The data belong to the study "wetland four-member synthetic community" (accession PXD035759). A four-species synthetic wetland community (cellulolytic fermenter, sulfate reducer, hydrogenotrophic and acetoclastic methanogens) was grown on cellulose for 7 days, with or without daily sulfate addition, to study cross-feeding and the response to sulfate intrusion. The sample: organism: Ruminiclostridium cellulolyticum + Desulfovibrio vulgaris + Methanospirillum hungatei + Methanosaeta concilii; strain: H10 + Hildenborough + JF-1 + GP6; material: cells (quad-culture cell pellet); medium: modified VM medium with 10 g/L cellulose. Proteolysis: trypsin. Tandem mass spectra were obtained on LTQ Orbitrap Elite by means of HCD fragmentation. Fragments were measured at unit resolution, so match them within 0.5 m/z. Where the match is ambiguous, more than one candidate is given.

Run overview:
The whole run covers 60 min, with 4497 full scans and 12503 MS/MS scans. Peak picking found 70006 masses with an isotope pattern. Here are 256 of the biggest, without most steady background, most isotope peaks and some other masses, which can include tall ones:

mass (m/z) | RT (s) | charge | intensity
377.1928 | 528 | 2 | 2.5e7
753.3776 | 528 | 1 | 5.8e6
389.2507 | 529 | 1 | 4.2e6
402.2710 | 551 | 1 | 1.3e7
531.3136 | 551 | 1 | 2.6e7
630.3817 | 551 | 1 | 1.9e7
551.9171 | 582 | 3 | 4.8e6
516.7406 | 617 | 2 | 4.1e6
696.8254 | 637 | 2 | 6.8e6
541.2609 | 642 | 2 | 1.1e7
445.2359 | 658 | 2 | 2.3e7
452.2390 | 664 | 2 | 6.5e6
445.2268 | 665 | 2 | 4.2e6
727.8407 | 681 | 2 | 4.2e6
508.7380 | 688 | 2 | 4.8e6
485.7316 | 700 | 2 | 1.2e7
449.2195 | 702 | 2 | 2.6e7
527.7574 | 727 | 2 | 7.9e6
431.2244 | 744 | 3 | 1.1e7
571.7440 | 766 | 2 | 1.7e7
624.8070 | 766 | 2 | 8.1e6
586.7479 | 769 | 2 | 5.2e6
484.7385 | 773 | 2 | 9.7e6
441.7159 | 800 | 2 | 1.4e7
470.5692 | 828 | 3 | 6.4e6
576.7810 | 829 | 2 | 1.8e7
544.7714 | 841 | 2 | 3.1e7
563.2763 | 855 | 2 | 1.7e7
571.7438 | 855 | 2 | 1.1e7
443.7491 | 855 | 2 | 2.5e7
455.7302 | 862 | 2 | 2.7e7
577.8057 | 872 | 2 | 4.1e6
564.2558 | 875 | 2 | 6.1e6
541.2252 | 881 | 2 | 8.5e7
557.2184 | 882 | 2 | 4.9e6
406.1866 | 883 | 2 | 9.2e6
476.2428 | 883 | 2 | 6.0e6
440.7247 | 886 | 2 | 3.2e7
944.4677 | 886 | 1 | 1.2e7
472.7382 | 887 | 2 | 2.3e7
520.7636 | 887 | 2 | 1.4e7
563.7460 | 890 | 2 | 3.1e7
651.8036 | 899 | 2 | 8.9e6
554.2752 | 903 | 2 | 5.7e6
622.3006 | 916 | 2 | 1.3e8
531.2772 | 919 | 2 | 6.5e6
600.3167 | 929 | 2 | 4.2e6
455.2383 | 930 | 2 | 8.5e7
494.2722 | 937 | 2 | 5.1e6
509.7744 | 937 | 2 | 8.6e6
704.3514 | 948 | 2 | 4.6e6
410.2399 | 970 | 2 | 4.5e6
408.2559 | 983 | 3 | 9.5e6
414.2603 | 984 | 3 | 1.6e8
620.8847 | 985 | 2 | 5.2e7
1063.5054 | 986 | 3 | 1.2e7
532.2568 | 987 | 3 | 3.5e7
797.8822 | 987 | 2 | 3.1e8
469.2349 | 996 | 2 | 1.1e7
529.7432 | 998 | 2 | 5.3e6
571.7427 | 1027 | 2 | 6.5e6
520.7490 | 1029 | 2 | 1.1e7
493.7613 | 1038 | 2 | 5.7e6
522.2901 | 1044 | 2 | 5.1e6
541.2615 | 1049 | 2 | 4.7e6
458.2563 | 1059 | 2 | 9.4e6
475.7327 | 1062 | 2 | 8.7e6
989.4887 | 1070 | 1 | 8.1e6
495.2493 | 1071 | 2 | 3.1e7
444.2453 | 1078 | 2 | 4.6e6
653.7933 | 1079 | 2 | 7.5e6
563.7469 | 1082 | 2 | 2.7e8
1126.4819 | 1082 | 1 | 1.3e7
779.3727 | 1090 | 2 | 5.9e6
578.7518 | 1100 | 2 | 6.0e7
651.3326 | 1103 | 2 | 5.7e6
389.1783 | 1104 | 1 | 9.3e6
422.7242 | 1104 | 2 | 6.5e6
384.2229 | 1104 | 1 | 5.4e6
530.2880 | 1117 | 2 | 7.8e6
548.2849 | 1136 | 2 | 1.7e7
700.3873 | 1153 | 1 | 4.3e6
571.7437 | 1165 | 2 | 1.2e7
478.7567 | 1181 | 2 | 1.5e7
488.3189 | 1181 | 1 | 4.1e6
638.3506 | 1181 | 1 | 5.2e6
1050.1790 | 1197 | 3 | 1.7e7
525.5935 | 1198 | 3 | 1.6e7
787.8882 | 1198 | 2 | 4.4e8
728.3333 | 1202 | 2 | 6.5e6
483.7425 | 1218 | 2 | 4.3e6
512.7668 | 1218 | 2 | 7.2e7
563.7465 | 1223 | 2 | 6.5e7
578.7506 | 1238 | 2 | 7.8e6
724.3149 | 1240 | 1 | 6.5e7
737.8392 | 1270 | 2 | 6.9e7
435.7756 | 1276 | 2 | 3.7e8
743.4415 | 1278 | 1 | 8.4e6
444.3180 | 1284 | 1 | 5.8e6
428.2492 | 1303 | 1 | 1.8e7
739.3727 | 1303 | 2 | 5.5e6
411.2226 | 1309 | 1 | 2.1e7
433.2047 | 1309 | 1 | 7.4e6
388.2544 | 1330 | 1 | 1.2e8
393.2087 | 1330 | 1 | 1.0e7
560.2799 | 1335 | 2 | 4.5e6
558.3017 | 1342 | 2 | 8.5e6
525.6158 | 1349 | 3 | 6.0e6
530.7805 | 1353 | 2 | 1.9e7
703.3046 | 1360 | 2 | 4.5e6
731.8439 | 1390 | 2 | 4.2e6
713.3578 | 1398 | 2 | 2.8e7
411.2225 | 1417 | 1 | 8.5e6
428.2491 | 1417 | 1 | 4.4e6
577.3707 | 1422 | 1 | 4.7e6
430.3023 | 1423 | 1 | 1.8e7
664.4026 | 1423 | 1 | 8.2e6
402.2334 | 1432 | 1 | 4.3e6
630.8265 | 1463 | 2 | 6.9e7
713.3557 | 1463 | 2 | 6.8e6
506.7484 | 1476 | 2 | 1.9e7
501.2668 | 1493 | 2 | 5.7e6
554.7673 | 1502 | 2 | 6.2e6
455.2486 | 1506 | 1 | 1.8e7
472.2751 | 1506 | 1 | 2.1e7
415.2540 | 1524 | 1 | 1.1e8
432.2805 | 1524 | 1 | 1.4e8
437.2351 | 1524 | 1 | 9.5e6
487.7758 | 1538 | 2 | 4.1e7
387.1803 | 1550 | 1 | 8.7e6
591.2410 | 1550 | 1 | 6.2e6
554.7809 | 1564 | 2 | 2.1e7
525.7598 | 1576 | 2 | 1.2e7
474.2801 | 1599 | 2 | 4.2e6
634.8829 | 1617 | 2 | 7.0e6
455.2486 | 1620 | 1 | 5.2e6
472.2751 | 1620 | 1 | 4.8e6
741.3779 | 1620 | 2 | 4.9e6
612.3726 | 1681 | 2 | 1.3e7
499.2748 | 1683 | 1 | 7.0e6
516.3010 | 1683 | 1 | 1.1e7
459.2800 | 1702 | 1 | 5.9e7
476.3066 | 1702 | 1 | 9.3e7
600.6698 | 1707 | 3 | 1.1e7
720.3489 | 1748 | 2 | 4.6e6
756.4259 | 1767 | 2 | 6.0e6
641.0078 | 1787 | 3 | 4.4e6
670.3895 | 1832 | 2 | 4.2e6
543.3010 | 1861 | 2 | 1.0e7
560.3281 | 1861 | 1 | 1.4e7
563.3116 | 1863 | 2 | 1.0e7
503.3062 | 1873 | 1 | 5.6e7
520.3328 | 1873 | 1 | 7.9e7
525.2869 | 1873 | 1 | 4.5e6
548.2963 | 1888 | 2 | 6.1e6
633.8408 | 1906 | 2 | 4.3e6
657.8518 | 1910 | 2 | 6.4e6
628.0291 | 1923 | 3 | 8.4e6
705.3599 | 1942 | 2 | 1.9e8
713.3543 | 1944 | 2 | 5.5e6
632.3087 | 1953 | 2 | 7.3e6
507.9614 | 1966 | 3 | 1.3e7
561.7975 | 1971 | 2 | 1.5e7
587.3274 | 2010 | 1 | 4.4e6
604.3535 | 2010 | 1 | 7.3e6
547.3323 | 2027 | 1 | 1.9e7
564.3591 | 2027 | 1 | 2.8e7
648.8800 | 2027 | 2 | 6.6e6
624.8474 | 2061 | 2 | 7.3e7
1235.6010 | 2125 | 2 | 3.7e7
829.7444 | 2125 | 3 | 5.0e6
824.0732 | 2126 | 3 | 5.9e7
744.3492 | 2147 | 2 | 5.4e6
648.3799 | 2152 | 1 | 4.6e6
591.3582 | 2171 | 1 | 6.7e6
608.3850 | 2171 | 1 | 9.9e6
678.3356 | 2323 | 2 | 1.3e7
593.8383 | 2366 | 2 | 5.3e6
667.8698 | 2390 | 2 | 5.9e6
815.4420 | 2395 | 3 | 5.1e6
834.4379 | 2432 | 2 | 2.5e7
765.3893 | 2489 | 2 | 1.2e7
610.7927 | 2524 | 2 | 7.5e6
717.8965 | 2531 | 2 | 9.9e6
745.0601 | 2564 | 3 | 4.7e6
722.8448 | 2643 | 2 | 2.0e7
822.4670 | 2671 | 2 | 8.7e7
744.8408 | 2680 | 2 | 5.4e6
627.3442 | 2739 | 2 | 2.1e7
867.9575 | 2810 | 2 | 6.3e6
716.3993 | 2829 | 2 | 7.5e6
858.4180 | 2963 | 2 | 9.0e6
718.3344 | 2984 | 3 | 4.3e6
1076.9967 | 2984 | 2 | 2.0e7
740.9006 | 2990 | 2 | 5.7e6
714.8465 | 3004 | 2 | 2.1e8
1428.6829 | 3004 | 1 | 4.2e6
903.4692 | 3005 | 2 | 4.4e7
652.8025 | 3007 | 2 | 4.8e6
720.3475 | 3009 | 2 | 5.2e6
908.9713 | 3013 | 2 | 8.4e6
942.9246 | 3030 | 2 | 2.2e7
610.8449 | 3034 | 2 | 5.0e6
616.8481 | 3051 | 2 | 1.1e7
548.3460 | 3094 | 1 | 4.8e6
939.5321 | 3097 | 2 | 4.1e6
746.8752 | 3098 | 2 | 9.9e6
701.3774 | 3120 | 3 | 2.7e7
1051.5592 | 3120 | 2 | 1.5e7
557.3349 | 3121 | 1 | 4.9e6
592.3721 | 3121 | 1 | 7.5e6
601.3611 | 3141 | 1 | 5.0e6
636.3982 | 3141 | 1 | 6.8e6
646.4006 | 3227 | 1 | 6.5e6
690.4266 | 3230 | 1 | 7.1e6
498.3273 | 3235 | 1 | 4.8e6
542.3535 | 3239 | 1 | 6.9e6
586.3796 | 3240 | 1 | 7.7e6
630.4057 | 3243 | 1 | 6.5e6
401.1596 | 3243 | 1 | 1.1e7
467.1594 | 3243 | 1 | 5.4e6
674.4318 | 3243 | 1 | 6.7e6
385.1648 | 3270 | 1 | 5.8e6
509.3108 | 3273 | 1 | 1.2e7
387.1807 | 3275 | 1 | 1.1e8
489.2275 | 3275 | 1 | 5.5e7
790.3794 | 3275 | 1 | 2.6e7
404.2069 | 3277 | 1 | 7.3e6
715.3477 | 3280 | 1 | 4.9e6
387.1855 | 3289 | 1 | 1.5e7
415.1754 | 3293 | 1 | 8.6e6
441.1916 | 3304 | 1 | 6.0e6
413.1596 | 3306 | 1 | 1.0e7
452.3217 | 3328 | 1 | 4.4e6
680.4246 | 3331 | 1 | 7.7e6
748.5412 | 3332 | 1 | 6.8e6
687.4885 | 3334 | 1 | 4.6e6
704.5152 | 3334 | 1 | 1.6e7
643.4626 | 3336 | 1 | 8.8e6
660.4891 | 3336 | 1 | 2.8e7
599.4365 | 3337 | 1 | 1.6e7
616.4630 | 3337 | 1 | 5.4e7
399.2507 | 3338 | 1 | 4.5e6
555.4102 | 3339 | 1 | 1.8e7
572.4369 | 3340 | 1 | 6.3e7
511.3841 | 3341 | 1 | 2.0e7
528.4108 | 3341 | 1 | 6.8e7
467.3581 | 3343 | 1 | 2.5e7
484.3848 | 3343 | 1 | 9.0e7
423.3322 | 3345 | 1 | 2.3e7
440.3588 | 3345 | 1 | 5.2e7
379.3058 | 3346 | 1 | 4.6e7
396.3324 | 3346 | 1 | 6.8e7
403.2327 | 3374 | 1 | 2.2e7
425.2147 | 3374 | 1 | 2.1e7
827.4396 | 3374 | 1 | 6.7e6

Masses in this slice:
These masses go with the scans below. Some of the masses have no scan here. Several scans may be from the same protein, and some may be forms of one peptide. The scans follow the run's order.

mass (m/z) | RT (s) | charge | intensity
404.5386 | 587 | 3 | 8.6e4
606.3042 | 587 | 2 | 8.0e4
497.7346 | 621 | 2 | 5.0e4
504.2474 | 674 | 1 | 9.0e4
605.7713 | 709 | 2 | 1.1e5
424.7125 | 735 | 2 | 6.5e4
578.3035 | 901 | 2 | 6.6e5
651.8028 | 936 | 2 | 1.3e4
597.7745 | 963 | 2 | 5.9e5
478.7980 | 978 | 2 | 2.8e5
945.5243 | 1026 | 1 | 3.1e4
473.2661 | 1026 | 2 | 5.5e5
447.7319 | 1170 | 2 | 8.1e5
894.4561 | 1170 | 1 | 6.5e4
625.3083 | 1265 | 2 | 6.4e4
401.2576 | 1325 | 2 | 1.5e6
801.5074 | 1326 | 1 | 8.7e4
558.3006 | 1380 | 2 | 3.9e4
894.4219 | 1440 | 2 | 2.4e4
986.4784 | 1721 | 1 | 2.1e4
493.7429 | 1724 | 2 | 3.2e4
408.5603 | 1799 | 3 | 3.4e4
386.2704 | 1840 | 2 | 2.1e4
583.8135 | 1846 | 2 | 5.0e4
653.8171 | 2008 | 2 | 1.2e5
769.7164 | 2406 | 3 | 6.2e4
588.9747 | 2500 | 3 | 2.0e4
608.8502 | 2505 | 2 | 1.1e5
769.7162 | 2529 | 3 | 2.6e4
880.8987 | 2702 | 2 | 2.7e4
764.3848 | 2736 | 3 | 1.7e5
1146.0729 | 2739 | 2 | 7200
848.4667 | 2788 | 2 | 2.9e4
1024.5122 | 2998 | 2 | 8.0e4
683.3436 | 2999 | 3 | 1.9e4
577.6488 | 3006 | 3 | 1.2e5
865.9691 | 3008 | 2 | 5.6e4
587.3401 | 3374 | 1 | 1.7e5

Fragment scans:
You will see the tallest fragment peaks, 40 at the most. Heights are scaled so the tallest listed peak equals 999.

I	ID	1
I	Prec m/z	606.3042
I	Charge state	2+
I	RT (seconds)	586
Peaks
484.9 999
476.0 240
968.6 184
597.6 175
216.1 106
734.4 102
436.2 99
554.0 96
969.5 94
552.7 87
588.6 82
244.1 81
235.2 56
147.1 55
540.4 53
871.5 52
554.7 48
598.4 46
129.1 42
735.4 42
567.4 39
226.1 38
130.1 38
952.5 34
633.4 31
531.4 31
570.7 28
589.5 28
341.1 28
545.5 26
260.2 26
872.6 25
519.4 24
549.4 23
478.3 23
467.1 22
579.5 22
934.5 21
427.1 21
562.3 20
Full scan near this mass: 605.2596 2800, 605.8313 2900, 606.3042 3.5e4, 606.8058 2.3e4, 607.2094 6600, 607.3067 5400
Peptide candidates:
#1 NEPHTNTGTLK	99%
From: cellulase (Ccel_2337, B8I5D7)
Annotated peaks: y1-H2O 129.1, y1 147.1, a2 216.1, b2-H2O 226.1, b2 244.1, y2 260.2, b3 341.1, y8++ 436.2, y9-H2O++ 476.0, b4 478.3, y9++ 484.9, y5 519.4, y10++ 549.4, b5-NH3 562.3, precursor-H2O++ 597.6, y6 633.4, y7 734.4, y7 M+1 735.4, y8 871.5, y8 M+1 872.6, b9-H2O 934.5, b9 952.5, y9 968.6, y9 M+1 969.5

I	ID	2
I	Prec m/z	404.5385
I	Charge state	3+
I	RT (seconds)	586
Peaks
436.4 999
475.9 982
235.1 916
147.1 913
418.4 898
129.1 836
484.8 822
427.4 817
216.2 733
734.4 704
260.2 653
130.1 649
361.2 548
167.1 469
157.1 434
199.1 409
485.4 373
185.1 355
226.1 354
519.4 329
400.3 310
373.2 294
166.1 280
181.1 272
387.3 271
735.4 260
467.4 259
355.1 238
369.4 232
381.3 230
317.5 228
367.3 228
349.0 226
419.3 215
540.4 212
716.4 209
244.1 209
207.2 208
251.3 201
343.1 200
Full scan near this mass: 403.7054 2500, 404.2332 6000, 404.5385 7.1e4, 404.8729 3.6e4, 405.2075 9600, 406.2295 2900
Same neutral mass as scan 1, in a different charge state and at about the same time. Recurring here: that scan's b2, y1, y2, y5, y7, y8++ and y9++.
Peptide candidates:
#1 NEPHTNTGTLK	99%
From: cellulase (Ccel_2337, B8I5D7)
Annotated peaks: y1-H2O 129.1, y1 147.1, y3++ 181.1, a2 216.2, b2-H2O 226.1, b2 244.1, y5-H2O++ 251.3, y2 260.2, y6++ 317.5, y3 361.2, y4 418.4, y4 M+1 419.3, y8++ 436.4, y9++ 484.8, y5 519.4, y10-H2O++ 540.4, y7-H2O 716.4, y7 734.4, y7 M+1 735.4

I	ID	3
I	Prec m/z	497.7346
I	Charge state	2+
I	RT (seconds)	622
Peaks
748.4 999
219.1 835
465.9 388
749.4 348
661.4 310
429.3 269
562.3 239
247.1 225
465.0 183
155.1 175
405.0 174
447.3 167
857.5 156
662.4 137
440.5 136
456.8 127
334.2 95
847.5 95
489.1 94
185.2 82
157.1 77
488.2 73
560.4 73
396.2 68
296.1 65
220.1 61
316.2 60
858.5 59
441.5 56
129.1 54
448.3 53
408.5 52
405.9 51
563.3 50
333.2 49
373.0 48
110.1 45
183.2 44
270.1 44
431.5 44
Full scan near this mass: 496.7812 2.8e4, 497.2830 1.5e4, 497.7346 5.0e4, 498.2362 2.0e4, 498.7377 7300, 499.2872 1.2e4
Peptide candidates:
#1 M(ox)VSVDNASR	99%
From: Large ribosomal subunit protein bL17 (rplQ, B8I809)
Annotated peaks: y1-H2O 157.1, a2 219.1, b2 247.1, b3-H2O 316.2, y3 333.2, b3 334.2, y4-H2O 429.3, y4 447.3, y4 M+1 448.3, precursor-H2O++ 489.1, y5 562.3, y5 M+1 563.3, y6 661.4, y7 748.4, y7 M+1 749.4, y8 847.5

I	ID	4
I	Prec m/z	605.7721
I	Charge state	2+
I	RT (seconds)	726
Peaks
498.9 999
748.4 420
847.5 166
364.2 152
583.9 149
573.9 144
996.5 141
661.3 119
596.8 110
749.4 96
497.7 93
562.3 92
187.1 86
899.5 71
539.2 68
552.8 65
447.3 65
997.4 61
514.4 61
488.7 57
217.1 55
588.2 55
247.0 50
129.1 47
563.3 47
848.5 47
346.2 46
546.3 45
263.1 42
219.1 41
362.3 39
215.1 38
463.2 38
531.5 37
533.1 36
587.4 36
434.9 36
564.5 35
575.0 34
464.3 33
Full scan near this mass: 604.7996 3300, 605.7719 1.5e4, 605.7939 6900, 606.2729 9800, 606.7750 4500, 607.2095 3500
Relative to scan 3, the neutral mass is about 216.08 Da heavier. The peaks in common include that scan's y4, y5, y6, y7 and y8. Shifted by that mass: scan 3's b2 to 463.2 (b4 here).
Peptide candidates:
#1 TDM(ox)VSVDNASR	99%
From: Large ribosomal subunit protein bL17 (rplQ, B8I809)
Annotated peaks: b2 217.1, b3-H2O 346.2, b3 364.2, y4 447.3, b4 463.2, y9++ 497.7, y5 562.3, precursor-H2O++ 596.8, y6 661.3, y7 748.4, y7 M+1 749.4, y8 847.5, y8 M+1 848.5

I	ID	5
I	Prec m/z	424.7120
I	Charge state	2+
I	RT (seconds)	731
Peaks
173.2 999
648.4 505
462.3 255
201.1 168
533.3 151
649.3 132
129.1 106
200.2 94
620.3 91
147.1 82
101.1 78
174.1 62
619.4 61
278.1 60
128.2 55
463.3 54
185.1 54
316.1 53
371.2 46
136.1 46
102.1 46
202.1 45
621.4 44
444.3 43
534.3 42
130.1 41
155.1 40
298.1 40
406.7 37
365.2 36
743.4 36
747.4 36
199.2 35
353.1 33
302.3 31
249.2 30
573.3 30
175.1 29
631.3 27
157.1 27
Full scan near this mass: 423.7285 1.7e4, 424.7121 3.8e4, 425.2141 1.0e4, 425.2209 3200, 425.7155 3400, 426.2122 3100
Peptide candidates:
#1 TVDAPSMK	99%
From: Glyceraldehyde-3-phosphate dehydrogenase (Ccel_2275, B8I4V8)
Annotated peaks: y1-H2O 129.1, y1 147.1, a2 173.2, b2 201.1, y2 278.1, b3-H2O 298.1, b3 316.1, y3 365.2, y4-H2O 444.3, y4 462.3, y4 M+1 463.3, y5 533.3, y5 M+1 534.3, y6-NH3 631.3, y6 648.4, y6 M+1 649.3, y7 747.4

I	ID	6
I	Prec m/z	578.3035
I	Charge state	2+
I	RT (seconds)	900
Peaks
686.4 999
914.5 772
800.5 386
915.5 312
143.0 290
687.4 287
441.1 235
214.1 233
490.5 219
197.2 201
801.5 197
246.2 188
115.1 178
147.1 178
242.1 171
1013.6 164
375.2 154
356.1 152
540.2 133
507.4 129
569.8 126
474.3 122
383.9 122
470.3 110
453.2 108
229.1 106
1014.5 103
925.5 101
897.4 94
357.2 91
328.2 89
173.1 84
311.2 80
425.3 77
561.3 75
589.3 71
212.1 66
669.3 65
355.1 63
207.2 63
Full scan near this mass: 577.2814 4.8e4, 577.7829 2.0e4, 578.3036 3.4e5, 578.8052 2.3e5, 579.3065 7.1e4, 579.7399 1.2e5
Peptide candidates:
#1 AAVNNPN(deam)VEVK	98%
From: Glyceraldehyde-3-phosphate dehydrogenase (Ccel_2275, B8I4V8)
Annotated peaks: a2 115.1, b2 143.0, y1 147.1, a3 214.1, y2-NH3 229.1, b3 242.1, y2 246.2, a4 328.2, b4 356.1, y3 375.2, b5-NH3 453.2, b5 470.3, y4 474.3, y9++ 507.4, y5 589.3, y6-NH3 669.3, y6 686.4, y6 M+1 687.4, y7 800.5, y7 M+1 801.5, y8-NH3 897.4, y8 914.5, y8 M+1 915.5, y9 1013.6, y9 M+1 1014.5

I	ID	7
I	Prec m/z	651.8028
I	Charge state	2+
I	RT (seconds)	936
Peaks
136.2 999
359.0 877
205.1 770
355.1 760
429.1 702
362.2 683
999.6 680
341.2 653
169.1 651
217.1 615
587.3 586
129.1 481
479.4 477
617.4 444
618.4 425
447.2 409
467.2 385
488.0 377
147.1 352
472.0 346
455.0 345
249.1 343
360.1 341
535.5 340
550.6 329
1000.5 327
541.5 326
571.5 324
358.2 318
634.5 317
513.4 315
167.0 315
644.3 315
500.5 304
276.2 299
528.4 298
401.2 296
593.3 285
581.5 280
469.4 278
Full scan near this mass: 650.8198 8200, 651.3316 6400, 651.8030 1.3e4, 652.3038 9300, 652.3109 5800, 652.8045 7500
Peptide candidates: no peptide assigned

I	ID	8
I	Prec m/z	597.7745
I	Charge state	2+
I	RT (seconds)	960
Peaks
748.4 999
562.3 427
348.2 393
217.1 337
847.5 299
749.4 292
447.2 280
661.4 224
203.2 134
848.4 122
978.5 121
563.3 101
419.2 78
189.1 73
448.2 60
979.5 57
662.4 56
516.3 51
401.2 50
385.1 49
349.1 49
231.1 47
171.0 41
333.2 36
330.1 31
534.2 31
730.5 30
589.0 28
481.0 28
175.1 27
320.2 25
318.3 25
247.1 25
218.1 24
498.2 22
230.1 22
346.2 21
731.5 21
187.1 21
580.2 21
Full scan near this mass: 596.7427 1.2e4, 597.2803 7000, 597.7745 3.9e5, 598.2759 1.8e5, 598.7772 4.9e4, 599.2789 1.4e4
Against scan 4, this peptide measures about 16.00 Da lighter. Shared peaks include scan 4's b2, y5, y6, y7 and y8. Shifted by that mass: scan 4's b3 to 348.2.
Peptide candidates:
#1 TDMVSVDNASR	99%
From: Large ribosomal subunit protein bL17 (rplQ, B8I809)
Annotated peaks: y1 175.1, a2 189.1, b2 217.1, a3 320.2, b3-H2O 330.1, y3 333.2, b3 348.2, a4 419.2, b4 or y4 447.2, b5-H2O 516.3, b5 534.2, y5 562.3, y5 M+1 563.3, precursor-H2O++ 589.0, y6 661.4, y6 M+1 662.4, y7 748.4, y7 M+1 749.4, y8 847.5, y8 M+1 848.4, y9 978.5, y9 M+1 979.5

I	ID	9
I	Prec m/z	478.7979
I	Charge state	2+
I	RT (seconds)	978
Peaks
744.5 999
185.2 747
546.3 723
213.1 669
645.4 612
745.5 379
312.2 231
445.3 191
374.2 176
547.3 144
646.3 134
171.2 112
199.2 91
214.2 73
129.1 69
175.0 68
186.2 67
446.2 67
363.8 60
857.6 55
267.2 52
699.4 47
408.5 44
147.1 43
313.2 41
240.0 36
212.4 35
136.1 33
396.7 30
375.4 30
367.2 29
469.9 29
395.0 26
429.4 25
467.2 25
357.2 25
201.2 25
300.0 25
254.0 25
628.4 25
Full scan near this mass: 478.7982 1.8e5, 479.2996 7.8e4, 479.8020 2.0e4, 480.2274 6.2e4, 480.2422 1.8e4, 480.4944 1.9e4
Peptide candidates:
#1 VIVVTAGAAR	99%
From: L-lactate dehydrogenase (ldh, B8I4H1)
Annotated peaks: y1 175.0, a2 185.2, b2 213.1, b3 312.2, y4-NH3 357.2, y4 374.2, y4 M+1 375.4, y9++ 429.4, y5 445.3, y5 M+1 446.2, precursor-H2O++ 469.9, y6 546.3, y6 M+1 547.3, y7-NH3 628.4, y7 645.4, y7 M+1 646.3, y8 744.5, y8 M+1 745.5, y9 857.6

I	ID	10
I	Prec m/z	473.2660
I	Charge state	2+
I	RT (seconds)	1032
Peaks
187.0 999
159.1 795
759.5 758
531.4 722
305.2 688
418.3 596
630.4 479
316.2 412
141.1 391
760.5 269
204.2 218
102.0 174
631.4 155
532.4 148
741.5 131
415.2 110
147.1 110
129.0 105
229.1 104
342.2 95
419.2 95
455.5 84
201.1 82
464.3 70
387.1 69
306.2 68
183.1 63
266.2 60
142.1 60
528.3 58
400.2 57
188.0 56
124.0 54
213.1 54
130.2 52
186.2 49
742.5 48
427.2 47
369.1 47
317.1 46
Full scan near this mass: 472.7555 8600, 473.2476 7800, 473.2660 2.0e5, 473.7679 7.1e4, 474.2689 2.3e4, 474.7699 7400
Peptide candidates:
#1 GEEVIITGK	99%
From: Peptide deformylase (def, B8I3U9)
Annotated peaks: y1-H2O 129.0, y1 147.1, a2 159.1, y2-H2O 186.2, b2 187.0, y2 204.2, y5++ 266.2, y3 305.2, b3 316.2, y4-H2O 400.2, b4 415.2, y4 418.3, y4 M+1 419.2, precursor-H2O++ 464.3, b5 528.3, y5 531.4, y5 M+1 532.4, y6 630.4, y6 M+1 631.4, y7-H2O 741.5, y7 759.5, y7 M+1 760.5

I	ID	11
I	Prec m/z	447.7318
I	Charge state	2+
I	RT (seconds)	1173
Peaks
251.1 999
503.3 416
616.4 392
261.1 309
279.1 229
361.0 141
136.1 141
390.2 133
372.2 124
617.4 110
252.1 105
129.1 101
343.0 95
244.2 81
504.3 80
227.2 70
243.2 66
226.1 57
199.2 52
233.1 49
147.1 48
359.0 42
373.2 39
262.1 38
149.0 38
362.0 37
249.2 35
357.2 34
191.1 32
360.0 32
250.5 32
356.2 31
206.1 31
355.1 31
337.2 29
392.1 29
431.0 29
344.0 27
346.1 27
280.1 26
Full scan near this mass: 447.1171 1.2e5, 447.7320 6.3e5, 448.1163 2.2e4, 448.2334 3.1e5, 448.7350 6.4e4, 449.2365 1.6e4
Peptide candidates:
#1 DYILENK	99%
From: cellulase (Ccel_2337, B8I5D7)
Annotated peaks: y1-H2O 129.1, imm Y 136.1, y1 147.1, y2-NH3 244.2, a2 251.1, y2 261.1, b2 279.1, y3-H2O 372.2, y3 390.2, b3 392.1, y4 503.3, y4 M+1 504.3, y5 616.4, y5 M+1 617.4

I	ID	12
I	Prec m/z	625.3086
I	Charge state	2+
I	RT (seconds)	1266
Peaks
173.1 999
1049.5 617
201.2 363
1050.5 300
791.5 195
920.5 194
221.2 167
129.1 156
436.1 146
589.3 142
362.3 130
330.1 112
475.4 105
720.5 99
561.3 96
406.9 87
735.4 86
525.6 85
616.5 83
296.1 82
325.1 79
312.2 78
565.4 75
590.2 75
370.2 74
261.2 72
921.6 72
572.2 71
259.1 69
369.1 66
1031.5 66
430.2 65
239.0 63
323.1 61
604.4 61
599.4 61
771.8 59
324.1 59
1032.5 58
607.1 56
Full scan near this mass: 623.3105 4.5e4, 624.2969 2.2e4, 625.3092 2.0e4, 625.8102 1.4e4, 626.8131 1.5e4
Peptide candidates:
#1 TVEEAMNITNK	99%
From: FeS cluster assembly scaffold protein NifU (Ccel_1931, B8I3D6)
Annotated peaks: y1-H2O 129.1, a2 173.1, b2 201.2, y2 261.2, b3-H2O 312.2, b3 330.1, y3 362.3, y4 475.4, y9++ 525.6, y5 589.3, precursor-H2O++ 616.5, y6 720.5, y7 791.5, y8 920.5, y8 M+1 921.6, y9-H2O 1031.5, y9 1049.5, y9 M+1 1050.5

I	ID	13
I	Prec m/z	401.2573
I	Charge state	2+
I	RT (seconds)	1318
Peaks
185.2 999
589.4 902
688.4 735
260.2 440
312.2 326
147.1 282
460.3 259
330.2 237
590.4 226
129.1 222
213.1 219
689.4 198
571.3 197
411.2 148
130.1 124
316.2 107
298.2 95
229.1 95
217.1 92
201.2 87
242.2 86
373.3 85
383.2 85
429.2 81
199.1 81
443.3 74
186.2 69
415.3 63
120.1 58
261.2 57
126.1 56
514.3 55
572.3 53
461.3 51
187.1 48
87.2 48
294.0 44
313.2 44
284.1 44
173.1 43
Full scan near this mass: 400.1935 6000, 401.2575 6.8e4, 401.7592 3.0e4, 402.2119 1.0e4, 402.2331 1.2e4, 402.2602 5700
Peptide candidates:
#1 IVESILK	95%
From: L-lactate dehydrogenase (ldh, B8I4H1)
Annotated peaks: y1-H2O 129.1, y1 147.1, a2 185.2, b2 213.1, y2-H2O 242.2, y2 260.2, y3 373.3, b4-H2O 411.2, b4 429.2, y4-NH3 443.3, y4 460.3, y4 M+1 461.3, a5 514.3, y5-H2O 571.3, y5 589.4, y5 M+1 590.4, y6 688.4, y6 M+1 689.4

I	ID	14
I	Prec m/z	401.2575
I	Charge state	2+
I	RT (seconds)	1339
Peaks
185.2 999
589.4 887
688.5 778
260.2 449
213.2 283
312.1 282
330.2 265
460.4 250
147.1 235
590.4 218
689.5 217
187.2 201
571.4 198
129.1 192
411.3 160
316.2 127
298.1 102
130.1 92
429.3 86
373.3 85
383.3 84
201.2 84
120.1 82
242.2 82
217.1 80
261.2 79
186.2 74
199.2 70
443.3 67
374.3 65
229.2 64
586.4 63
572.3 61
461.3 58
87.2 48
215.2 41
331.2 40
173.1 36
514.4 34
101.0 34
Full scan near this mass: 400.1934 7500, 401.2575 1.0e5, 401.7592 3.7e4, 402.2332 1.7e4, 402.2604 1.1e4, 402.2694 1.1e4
Same precursor as scan 13 and at about the same time. Shared peaks include that scan's b2, b4, y1, y2, y3, y4, y5 and y6.
Peptide candidates:
#1 IVESILK	95%
From: L-lactate dehydrogenase (ldh, B8I4H1)
Annotated peaks: y1-H2O 129.1, y1 147.1, a2 185.2, b2 213.2, y2-H2O 242.2, y2 260.2, y3 373.3, b4-H2O 411.3, b4 429.3, y4-NH3 443.3, y4 460.4, y4 M+1 461.3, a5 514.4, y5-H2O 571.4, y5 589.4, y5 M+1 590.4, y6 688.5, y6 M+1 689.5

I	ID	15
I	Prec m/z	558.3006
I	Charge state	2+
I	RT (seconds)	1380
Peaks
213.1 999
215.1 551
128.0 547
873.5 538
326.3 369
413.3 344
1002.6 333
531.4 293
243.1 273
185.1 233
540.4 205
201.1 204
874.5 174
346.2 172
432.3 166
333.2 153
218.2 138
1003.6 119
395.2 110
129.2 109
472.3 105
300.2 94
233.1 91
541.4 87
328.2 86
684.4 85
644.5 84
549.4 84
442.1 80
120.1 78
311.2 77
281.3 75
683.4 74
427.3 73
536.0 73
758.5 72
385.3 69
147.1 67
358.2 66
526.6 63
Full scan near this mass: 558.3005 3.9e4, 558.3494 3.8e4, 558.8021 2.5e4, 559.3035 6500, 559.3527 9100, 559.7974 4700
Peptide candidates:
#1 IEDNIVVDAK	99%
From: FeS cluster assembly scaffold protein NifU (Ccel_1931, B8I3D6)
Annotated peaks: y1 147.1, y2-NH3 201.1, a2 215.1, y2 218.2, b2 243.1, y3 333.2, b3 358.2, y4 432.3, b4 472.3, y5 531.4, precursor-H2O++ 549.4, y6 644.5, b6 684.4, y7 758.5, y8 873.5, y8 M+1 874.5, y9 1002.6, y9 M+1 1003.6

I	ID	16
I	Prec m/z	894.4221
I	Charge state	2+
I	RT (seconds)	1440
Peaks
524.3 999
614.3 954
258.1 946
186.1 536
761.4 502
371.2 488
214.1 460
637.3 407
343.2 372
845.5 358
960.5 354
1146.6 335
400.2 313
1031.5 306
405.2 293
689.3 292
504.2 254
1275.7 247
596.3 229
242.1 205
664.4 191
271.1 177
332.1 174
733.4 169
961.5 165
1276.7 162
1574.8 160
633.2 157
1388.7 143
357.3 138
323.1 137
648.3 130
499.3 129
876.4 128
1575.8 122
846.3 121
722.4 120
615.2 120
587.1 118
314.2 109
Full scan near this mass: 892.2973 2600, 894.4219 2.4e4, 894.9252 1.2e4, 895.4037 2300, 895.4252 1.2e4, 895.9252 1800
Peptide candidates:
#1 NVGEIEDADGVGQVGNSK	99%
From: FeS cluster assembly scaffold protein NifU (Ccel_1931, B8I3D6)
Annotated peaks: a2 186.1, b2 214.1, b3 271.1, b4 400.2, y4 405.2, y5 504.2, a6 or y6-H2O 614.3, y7 689.3, y9 845.5, y9 M+1 846.3, y10 960.5, y10 M+1 961.5, y11 1031.5, y12 1146.6, y13 1275.7, y13 M+1 1276.7, y14 1388.7, y16 1574.8, y16 M+1 1575.8

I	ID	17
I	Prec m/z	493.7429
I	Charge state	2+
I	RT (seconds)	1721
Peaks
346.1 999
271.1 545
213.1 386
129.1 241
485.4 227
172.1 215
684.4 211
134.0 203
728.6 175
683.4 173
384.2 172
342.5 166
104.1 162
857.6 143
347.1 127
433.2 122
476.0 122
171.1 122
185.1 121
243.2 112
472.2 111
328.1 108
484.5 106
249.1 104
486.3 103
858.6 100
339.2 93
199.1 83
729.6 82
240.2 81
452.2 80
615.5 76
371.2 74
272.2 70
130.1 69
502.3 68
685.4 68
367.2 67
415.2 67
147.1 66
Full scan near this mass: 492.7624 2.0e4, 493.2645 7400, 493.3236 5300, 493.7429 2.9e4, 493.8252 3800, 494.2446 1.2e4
Peptide candidates:
#1 NGVLLGSPDD	99%
From: cellulase (Ccel_2337, B8I5D7)
Annotated peaks: y1 134.0, b2 172.1, a3 243.2, y2 249.1, b3 271.1, y3-H2O 328.1, y3 346.1, b4-NH3 367.2, b4 384.2, y4-H2O 415.2, y4 433.2, y5-H2O 472.2

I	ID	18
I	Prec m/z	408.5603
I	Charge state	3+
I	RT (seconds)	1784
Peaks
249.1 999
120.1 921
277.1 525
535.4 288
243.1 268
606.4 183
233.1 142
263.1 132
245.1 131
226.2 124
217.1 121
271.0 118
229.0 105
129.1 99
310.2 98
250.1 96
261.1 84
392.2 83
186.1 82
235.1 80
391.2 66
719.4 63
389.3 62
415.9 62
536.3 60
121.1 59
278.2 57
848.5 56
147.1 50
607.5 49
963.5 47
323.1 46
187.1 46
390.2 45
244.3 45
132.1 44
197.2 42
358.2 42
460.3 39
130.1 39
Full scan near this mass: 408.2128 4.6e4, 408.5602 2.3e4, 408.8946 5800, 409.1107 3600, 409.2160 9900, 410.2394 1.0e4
Peptide candidates:
#1 LFDEIAPKYK	98%
From: Large ribosomal subunit protein bL17 (rplQ, B8I809)
Annotated peaks: imm F 120.1, y1-H2O 129.1, y1 147.1, a2 233.1, b2-H2O 243.1, b2 261.1, y2 310.2, b3-H2O 358.2, y7-H2O++ 415.9, y4 535.4, y4 M+1 536.3, y5 606.4, y5 M+1 607.5, y6 719.4, y7 848.5, y8 963.5

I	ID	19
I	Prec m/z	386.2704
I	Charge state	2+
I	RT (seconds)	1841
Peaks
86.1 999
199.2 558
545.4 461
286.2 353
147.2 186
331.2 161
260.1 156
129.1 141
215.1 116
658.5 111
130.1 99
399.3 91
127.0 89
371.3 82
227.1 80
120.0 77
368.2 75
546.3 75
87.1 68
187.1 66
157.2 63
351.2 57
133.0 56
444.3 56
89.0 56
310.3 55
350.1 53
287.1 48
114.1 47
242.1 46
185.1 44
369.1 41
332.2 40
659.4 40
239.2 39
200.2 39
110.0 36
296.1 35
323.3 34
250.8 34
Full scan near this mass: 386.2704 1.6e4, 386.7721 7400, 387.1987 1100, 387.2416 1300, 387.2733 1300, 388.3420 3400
Peptide candidates:
#1 LITLAIK	95%
From: Large ribosomal subunit protein bL17 (rplQ, B8I809)
Annotated peaks: y1-H2O 129.1, y1 147.2, a2 199.2, b2 227.1, y2-H2O 242.1, y2 260.1, b3-H2O 310.3, y3 331.2, y4 444.3, y5 545.4, y5 M+1 546.3, y6 658.5, y6 M+1 659.4

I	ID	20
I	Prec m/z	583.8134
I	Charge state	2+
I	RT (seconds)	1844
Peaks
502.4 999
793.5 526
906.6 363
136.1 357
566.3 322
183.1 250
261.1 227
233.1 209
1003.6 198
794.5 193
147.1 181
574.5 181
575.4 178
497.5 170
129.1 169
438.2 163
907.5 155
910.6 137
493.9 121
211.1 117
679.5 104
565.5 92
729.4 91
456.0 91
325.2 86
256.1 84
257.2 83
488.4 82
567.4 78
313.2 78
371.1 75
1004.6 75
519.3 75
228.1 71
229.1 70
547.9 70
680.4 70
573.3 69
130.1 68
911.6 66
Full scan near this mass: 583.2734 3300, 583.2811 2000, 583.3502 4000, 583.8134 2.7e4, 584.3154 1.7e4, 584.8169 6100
Peptide candidates:
#1 YPINLGAYQK	99%
From: cellulase (Ccel_2337, B8I5D7)
Annotated peaks: y1-H2O 129.1, y1 147.1, a2 233.1, b2 261.1, y3 438.2, b4 488.4, y9++ 502.4, y5 566.3, y5 M+1 567.4, a5 573.3, y6 679.5, b7 729.4, y7 793.5, y7 M+1 794.5, y8 906.6, y8 M+1 907.5, y9 1003.6, y9 M+1 1004.6

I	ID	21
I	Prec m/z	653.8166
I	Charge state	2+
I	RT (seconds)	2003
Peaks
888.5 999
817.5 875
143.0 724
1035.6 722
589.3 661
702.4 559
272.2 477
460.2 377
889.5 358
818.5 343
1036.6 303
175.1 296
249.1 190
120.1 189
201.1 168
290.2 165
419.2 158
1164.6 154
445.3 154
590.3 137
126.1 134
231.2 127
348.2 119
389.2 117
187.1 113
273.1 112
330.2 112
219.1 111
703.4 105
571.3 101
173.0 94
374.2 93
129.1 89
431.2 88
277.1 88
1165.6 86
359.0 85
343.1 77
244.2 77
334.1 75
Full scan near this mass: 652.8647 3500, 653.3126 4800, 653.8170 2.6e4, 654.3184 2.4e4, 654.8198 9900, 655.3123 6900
Peptide candidates:
#1 AAEFADIEAVDR	99%
From: Phage transcriptional regulator, RinA family (Ccel_3053, B8I913)
Annotated peaks: imm F 120.1, b2-NH3 126.1, b2 143.0, y1 175.1, a3 244.2, b3 272.2, y2 290.2, y3 389.2, b4 419.2, y4 460.2, y5-H2O 571.3, y5 589.3, y5 M+1 590.3, y6 702.4, y6 M+1 703.4, y7 817.5, y7 M+1 818.5, y8 888.5, y8 M+1 889.5, y9 1035.6, y9 M+1 1036.6, y10 1164.6, y10 M+1 1165.6

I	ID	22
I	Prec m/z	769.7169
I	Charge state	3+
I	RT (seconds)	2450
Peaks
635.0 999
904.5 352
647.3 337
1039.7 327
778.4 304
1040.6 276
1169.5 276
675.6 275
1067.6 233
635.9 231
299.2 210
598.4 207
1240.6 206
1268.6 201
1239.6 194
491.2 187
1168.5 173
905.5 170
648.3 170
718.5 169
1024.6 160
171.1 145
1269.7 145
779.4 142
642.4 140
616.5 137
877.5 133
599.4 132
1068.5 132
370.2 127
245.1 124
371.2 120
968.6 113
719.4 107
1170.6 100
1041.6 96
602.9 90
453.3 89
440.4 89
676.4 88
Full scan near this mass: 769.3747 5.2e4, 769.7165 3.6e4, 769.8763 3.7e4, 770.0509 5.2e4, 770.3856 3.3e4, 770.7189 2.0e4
Peptide candidates:
#1 KVVISAPSADAPM(ox)FVMGVNDDK	90%
From: Glyceraldehyde-3-phosphate dehydrogenase (Ccel_2275, B8I4V8)
Annotated peaks: y2-NH3 245.1, a3 299.2, b4 440.4, y4 491.2, b6 598.4, y11++ 635.0, b13++ 642.4, y6 647.3, y6 M+1 648.3, y7 778.4, y7 M+1 779.4, y8 877.5, b10 968.6, y9 1024.6, b11 1039.7, y11 1268.6, y11 M+1 1269.7

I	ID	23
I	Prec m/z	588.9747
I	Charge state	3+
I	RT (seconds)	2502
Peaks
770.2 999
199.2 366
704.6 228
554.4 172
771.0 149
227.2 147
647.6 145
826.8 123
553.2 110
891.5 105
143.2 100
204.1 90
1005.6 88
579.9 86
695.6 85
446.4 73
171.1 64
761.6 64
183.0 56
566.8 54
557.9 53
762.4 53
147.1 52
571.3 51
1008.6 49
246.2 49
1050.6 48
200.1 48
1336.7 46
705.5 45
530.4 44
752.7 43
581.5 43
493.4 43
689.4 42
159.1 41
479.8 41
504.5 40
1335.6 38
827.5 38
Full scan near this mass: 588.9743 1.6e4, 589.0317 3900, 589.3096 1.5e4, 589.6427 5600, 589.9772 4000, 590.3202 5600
Peptide candidates:
#1 LIMNWVYRPTTADGK	99%
From: Large ribosomal subunit protein bL17 (rplQ, B8I809)
Annotated peaks: y1 147.1, imm W 159.1, a2 199.2, y2 204.1, b2 227.2, y5++ 246.2, y10++ 554.4, y11++ 647.6, y7 689.4, y12-H2O++ 695.6, y12++ 704.6, y13++ 770.2, y14++ 826.8, y8-H2O 827.5, y9 1008.6

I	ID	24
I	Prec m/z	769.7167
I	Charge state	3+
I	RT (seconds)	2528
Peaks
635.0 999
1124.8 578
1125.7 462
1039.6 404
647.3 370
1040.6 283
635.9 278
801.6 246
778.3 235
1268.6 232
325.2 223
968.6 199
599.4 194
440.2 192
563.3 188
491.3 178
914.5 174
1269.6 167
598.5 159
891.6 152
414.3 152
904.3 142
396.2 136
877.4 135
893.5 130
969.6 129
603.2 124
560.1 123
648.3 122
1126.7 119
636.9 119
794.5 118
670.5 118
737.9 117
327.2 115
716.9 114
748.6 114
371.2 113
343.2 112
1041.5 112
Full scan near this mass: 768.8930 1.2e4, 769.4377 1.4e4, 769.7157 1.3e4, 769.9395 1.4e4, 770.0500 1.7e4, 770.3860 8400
Same precursor as scan 22. Recurring here: scan 22's b10, b11, y4, y6, y7, y8, y11 and y11++.
Peptide candidates:
#1 KVVISAPSADAPM(ox)FVMGVNDDK	55%
#2 KVVISAPSADAPMFVM(ox)GVNDDK	35%
From: Glyceraldehyde-3-phosphate dehydrogenase (Ccel_2275, B8I4V8)
Annotated peaks under the best match: b3 327.2, b4 440.2, y4 491.3, b12-H2O++ 560.1, b6 598.5, y11++ 635.0, y6 647.3, y6 M+1 648.3, y12++ 670.5, y7 778.3, y8 877.4, b10 968.6, b10 M+1 969.6, b11 1039.6, y11 1268.6, y11 M+1 1269.6

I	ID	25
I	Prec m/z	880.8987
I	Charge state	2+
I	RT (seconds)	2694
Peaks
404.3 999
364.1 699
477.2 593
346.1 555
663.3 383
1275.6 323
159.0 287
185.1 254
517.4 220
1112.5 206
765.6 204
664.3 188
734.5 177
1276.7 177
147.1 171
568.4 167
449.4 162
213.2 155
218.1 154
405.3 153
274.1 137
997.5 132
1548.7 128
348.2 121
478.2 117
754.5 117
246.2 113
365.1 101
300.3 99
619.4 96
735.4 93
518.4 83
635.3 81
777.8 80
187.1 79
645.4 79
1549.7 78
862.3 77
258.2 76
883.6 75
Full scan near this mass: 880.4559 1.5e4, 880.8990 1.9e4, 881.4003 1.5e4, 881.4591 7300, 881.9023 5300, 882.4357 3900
Peptide candidates:
#1 LVSWYDNEWGYSNK	99%
From: Glyceraldehyde-3-phosphate dehydrogenase (Ccel_2275, B8I4V8)
Annotated peaks: y1 147.1, imm W 159.0, a2 185.1, b2 213.2, b3 300.3, y3 348.2, y5 568.4, y6 754.5, y7 883.6, y8 997.5, y9 1112.5, y10 1275.6, y10 M+1 1276.7, y12 1548.7, y12 M+1 1549.7

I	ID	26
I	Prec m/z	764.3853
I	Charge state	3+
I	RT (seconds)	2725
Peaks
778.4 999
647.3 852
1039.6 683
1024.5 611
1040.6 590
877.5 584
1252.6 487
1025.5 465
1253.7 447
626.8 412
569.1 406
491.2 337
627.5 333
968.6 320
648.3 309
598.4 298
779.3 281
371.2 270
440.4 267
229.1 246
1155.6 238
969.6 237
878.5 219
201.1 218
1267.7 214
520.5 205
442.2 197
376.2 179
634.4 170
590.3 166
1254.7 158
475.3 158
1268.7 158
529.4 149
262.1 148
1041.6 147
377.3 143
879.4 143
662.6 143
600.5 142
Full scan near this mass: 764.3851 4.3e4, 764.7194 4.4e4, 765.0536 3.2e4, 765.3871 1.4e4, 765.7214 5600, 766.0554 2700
Relative to scan 22, the neutral mass is about 15.99 Da lighter. The peaks in common include scan 22's b6, b10, b11, y4, y6, y7, y8 and y9. Shifted by that mass, divided by the ion's charge: scan 22's b13++ to 634.4, y11 to 1252.6, y11++ to 626.8.
Peptide candidates:
#1 KVVISAPSADAPMFVMGVNDDK	99%
From: Glyceraldehyde-3-phosphate dehydrogenase (Ccel_2275, B8I4V8)
Annotated peaks: y2 262.1, b4 440.4, y4 491.2, b11++ 520.5, b12++ 569.1, y5 590.3, b6 598.4, y11++ 626.8, b13++ 634.4, y6 647.3, y6 M+1 648.3, y12++ 662.6, y7 778.4, y7 M+1 779.3, y8 877.5, y8 M+1 878.5, b10 968.6, b10 M+1 969.6, y9 1024.5, y9 M+1 1025.5, b11 1039.6, y10 1155.6, y11 1252.6, y11 M+1 1253.7, b13 1267.7, b13 M+1 1268.7

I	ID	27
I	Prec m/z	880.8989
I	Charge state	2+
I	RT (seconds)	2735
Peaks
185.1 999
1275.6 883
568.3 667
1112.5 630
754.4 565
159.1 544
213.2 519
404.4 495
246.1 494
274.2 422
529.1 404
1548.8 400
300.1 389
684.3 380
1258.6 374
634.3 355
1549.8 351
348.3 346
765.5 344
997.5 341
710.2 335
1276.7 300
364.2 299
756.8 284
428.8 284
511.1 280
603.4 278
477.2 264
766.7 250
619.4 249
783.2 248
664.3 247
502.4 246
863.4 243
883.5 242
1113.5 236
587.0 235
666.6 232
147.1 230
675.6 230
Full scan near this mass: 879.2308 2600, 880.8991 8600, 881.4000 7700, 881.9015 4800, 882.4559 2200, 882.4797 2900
The same precursor as scan 25. The peaks in common include that scan's y3, y5, y6, y7, y8, y9, y10 and y12.
Peptide candidates:
#1 LVSWYDNEWGYSNK	99%
From: Glyceraldehyde-3-phosphate dehydrogenase (Ccel_2275, B8I4V8)
Annotated peaks: y1 147.1, imm W 159.1, a2 185.1, b2 213.2, b3 300.1, y3 348.3, y5 568.3, y6 754.4, y7 883.5, y8 997.5, y9 1112.5, y9 M+1 1113.5, y10 1275.6, y10 M+1 1276.7, y12 1548.8, y12 M+1 1549.8

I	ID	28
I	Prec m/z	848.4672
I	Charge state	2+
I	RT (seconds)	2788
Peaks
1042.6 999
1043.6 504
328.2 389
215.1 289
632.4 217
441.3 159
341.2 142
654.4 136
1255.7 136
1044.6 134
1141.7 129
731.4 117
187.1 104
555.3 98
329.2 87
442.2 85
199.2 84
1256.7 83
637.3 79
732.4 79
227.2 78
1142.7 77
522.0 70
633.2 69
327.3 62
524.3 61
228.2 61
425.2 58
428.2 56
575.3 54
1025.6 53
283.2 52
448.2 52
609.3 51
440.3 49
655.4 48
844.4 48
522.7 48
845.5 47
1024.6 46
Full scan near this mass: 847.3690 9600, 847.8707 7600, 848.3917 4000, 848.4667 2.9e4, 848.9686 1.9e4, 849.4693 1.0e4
Peptide candidates:
#1 DVLLNVPTIVGGNGAEK	99%
From: L-lactate dehydrogenase (ldh, B8I4H1)
Annotated peaks: a2 187.1, b2 215.1, b3 328.2, b4 441.3, y11++ 522.0, b5 555.3, y6 575.3, y7 632.4, y7 M+1 633.2, b6-NH3 637.3, b6 654.4, b6 M+1 655.4, y8 731.4, y9 844.4, y11-H2O 1024.6, y11-NH3 1025.6, y11 1042.6, y11 M+1 1043.6, y12 1141.7, y12 M+1 1142.7, y13 1255.7, y13 M+1 1256.7

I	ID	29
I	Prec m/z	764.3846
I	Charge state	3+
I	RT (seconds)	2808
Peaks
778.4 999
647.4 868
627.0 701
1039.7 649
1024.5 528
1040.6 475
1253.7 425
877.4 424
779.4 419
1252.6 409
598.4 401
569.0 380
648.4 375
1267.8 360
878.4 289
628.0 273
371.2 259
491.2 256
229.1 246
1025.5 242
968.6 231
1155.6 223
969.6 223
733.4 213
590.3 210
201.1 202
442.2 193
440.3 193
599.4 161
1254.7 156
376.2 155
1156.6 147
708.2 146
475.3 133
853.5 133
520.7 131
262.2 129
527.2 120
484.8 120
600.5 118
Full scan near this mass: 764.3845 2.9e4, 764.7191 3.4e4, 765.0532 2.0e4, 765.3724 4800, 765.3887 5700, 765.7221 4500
The same precursor as scan 26. Recurring here: scan 26's y5, y6, y7, y8, y9, y10, y11 and y11++.
Peptide candidates:
#1 KVVISAPSADAPMFVMGVNDDK	99%
From: Glyceraldehyde-3-phosphate dehydrogenase (Ccel_2275, B8I4V8)
Annotated peaks: y2 262.2, b4 440.3, b10++ 484.8, y4 491.2, b11++ 520.7, b12++ 569.0, y5 590.3, b6 598.4, b6 M+1 599.4, y11++ 627.0, y6 647.4, y6 M+1 648.4, b14++ 708.2, y7 778.4, y7 M+1 779.4, b9 853.5, y8 877.4, y8 M+1 878.4, b10 968.6, y9 1024.5, y9 M+1 1025.5, b11 1039.7, b11 M+1 1040.6, y10 1155.6, y10 M+1 1156.6, y11 1252.6, b13 1267.8

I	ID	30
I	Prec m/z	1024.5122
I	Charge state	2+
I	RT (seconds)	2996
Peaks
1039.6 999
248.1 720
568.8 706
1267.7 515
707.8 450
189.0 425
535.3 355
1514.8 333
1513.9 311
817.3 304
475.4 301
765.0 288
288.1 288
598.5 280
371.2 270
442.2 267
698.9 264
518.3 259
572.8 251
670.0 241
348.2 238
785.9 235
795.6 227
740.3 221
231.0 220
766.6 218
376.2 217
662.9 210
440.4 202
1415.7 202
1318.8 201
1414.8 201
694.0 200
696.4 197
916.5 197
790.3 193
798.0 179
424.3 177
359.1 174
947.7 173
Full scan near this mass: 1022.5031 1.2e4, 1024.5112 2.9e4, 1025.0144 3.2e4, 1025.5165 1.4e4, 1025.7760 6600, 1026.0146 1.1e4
Compared with scan 29, this peptide measures about 243.12 Da lighter. Recurring here: that scan's b4, b6, b11, b12++, b13 and b14++. Moved by the same mass: scan 29's y4 to 248.1 (y2 here), y7 to 535.3 (y5 here).
Peptide candidates:
#1 KVVISAPSADAPMFVMGVND	90%
From: Glyceraldehyde-3-phosphate dehydrogenase (Ccel_2275, B8I4V8)
Annotated peaks: y2-NH3 231.0, y2 248.1, b4 440.4, y5-NH3 518.3, y5 535.3, b12++ 568.8, b6 598.5, b14++ 707.8, b11 1039.6, b13 1267.7, b14 1414.8, b14 M+1 1415.7, b15 1513.9, b15 M+1 1514.8

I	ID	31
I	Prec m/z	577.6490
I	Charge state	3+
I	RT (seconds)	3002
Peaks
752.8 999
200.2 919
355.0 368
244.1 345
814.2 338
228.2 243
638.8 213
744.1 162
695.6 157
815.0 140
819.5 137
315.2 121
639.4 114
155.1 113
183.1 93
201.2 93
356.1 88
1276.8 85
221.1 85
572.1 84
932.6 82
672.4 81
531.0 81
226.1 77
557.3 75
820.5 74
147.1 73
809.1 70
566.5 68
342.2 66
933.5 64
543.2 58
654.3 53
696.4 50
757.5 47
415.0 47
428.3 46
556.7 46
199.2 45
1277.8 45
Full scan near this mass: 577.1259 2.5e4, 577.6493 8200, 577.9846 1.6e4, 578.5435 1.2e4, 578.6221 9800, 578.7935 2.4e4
Peptide candidates:
#1 NINITDKLFDEIAPK	99%
From: Large ribosomal subunit protein bL17 (rplQ, B8I809)
Annotated peaks: y1 147.1, a2 200.2, y2-H2O 226.1, b2 228.2, y2 244.1, y3 315.2, b3 342.2, y4 428.3, y9++ 531.0, y5 557.3, precursor-H2O+++ 572.1, y11++ 638.8, y6 672.4, y12++ 695.6, y13++ 752.8, y14++ 809.1, y7 819.5, y7 M+1 820.5, y8 932.6, y11 1276.8, y11 M+1 1277.8

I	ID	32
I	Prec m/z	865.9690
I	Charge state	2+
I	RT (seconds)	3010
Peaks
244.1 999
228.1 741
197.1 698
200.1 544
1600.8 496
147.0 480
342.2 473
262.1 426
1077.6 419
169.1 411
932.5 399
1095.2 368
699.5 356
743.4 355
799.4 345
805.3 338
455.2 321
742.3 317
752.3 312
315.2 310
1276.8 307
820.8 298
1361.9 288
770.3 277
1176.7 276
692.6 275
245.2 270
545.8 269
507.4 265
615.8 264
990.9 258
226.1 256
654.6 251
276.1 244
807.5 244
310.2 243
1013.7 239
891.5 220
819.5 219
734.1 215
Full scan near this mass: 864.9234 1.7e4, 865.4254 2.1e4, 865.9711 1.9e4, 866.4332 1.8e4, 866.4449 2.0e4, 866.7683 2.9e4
The same neutral mass as scan 31, in a different charge state and at about the same time. Shared peaks include that scan's b3, y1, y2, y3, y7, y8, y11 and y13++.
Peptide candidates:
#1 NINITDKLFDEIAPK	99%
From: Large ribosomal subunit protein bL17 (rplQ, B8I809)
Annotated peaks: y1 147.0, a2 200.1, y2-H2O 226.1, b2 228.1, y2 244.1, y3 315.2, b3 342.2, b4 455.2, y13++ 752.3, b7 799.4, y7 819.5, y8 932.5, y11 1276.8

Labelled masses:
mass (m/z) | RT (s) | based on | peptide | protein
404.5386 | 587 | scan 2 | NEPHTNTGTLK | cellulase (B8I5D7)
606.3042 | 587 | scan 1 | NEPHTNTGTLK | cellulase (B8I5D7)
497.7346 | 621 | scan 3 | M(ox)VSVDNASR | rplQ
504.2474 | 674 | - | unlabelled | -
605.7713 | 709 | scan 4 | TDM(ox)VSVDNASR | rplQ
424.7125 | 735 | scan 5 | TVDAPSMK | Glyceraldehyde-3-phosphate dehydrogenase (B8I4V8)
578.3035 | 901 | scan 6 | AAVNNPN(deam)VEVK | Glyceraldehyde-3-phosphate dehydrogenase (B8I4V8)
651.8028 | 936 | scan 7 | unlabelled | -
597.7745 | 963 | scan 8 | TDMVSVDNASR | rplQ
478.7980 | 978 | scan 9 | VIVVTAGAAR | ldh
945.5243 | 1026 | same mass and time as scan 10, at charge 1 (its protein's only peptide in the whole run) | GEEVIITGK | def (rests on one peptide)
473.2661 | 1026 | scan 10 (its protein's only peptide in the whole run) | GEEVIITGK | def (rests on one peptide)
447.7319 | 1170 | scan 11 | DYILENK | cellulase (B8I5D7)
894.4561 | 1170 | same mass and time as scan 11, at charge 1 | DYILENK | cellulase (B8I5D7)
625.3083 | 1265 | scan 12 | TVEEAMNITNK | FeS cluster assembly scaffold protein NifU (B8I3D6)
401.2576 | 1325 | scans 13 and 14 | IVESILK | ldh
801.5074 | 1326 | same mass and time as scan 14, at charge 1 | IVESILK | ldh
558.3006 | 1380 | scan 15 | IEDNIVVDAK | FeS cluster assembly scaffold protein NifU (B8I3D6)
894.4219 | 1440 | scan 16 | NVGEIEDADGVGQVGNSK | FeS cluster assembly scaffold protein NifU (B8I3D6)
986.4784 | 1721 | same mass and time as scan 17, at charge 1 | NGVLLGSPDD | cellulase (B8I5D7)
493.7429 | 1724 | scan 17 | NGVLLGSPDD | cellulase (B8I5D7)
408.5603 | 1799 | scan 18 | LFDEIAPKYK | rplQ
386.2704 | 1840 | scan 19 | LITLAIK | rplQ
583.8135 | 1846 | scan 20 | YPINLGAYQK | cellulase (B8I5D7)
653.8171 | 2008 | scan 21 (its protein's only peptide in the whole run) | AAEFADIEAVDR | Phage transcriptional regulator, RinA family (B8I913) (rests on one peptide)
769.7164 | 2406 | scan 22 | KVVISAPSADAPM(ox)FVMGVNDDK | Glyceraldehyde-3-phosphate dehydrogenase (B8I4V8)
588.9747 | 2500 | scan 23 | LIMNWVYRPTTADGK | rplQ
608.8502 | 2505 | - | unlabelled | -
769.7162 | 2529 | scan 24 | KVVISAPSADAPM(ox)FVMGVNDDK (site uncertain) | Glyceraldehyde-3-phosphate dehydrogenase (B8I4V8)
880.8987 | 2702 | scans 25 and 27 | LVSWYDNEWGYSNK | Glyceraldehyde-3-phosphate dehydrogenase (B8I4V8)
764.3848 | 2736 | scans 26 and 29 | KVVISAPSADAPMFVMGVNDDK | Glyceraldehyde-3-phosphate dehydrogenase (B8I4V8)
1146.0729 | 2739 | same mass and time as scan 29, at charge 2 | KVVISAPSADAPMFVMGVNDDK | Glyceraldehyde-3-phosphate dehydrogenase (B8I4V8)
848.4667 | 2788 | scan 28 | DVLLNVPTIVGGNGAEK | ldh
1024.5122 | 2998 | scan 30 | KVVISAPSADAPMFVMGVND | Glyceraldehyde-3-phosphate dehydrogenase (B8I4V8)
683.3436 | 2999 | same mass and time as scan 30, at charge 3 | KVVISAPSADAPMFVMGVND | Glyceraldehyde-3-phosphate dehydrogenase (B8I4V8)
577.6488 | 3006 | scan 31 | NINITDKLFDEIAPK | rplQ
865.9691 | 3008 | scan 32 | NINITDKLFDEIAPK | rplQ
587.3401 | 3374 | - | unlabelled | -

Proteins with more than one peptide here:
- Scans 1, 2, 11, 17 and 20: 4 peptides of cellulase (Ccel_2337, B8I5D7). These scans cover residues 201-211, 293-302, 385-391 and 461-470 of its 539 residues.
- Scans 3, 4, 8, 18, 19, 23, 31 and 32: 6 peptides of Large ribosomal subunit protein bL17 (rplQ, B8I809). These scans cover residues 48-54, 99-109 and 115-146 of its 174 residues.
- Scans 5, 6, 22, 24, 25, 26, 27, 29 and 30: 5 peptides of Glyceraldehyde-3-phosphate dehydrogenase (Ccel_2275, B8I4V8). These scans cover residues 20-30, 117-138, 186-193 and 309-322 of its 335 residues.
- Scans 9, 13, 14 and 28: 3 peptides of L-lactate dehydrogenase (ldh, B8I4H1). These scans cover residues 72-81, 237-243 and 263-279 of its 310 residues.
- Scans 12, 15 and 16: 3 peptides of FeS cluster assembly scaffold protein NifU (Ccel_1931, B8I3D6). These scans cover residues 15-32, 43-52 and 76-86 of its 153 residues.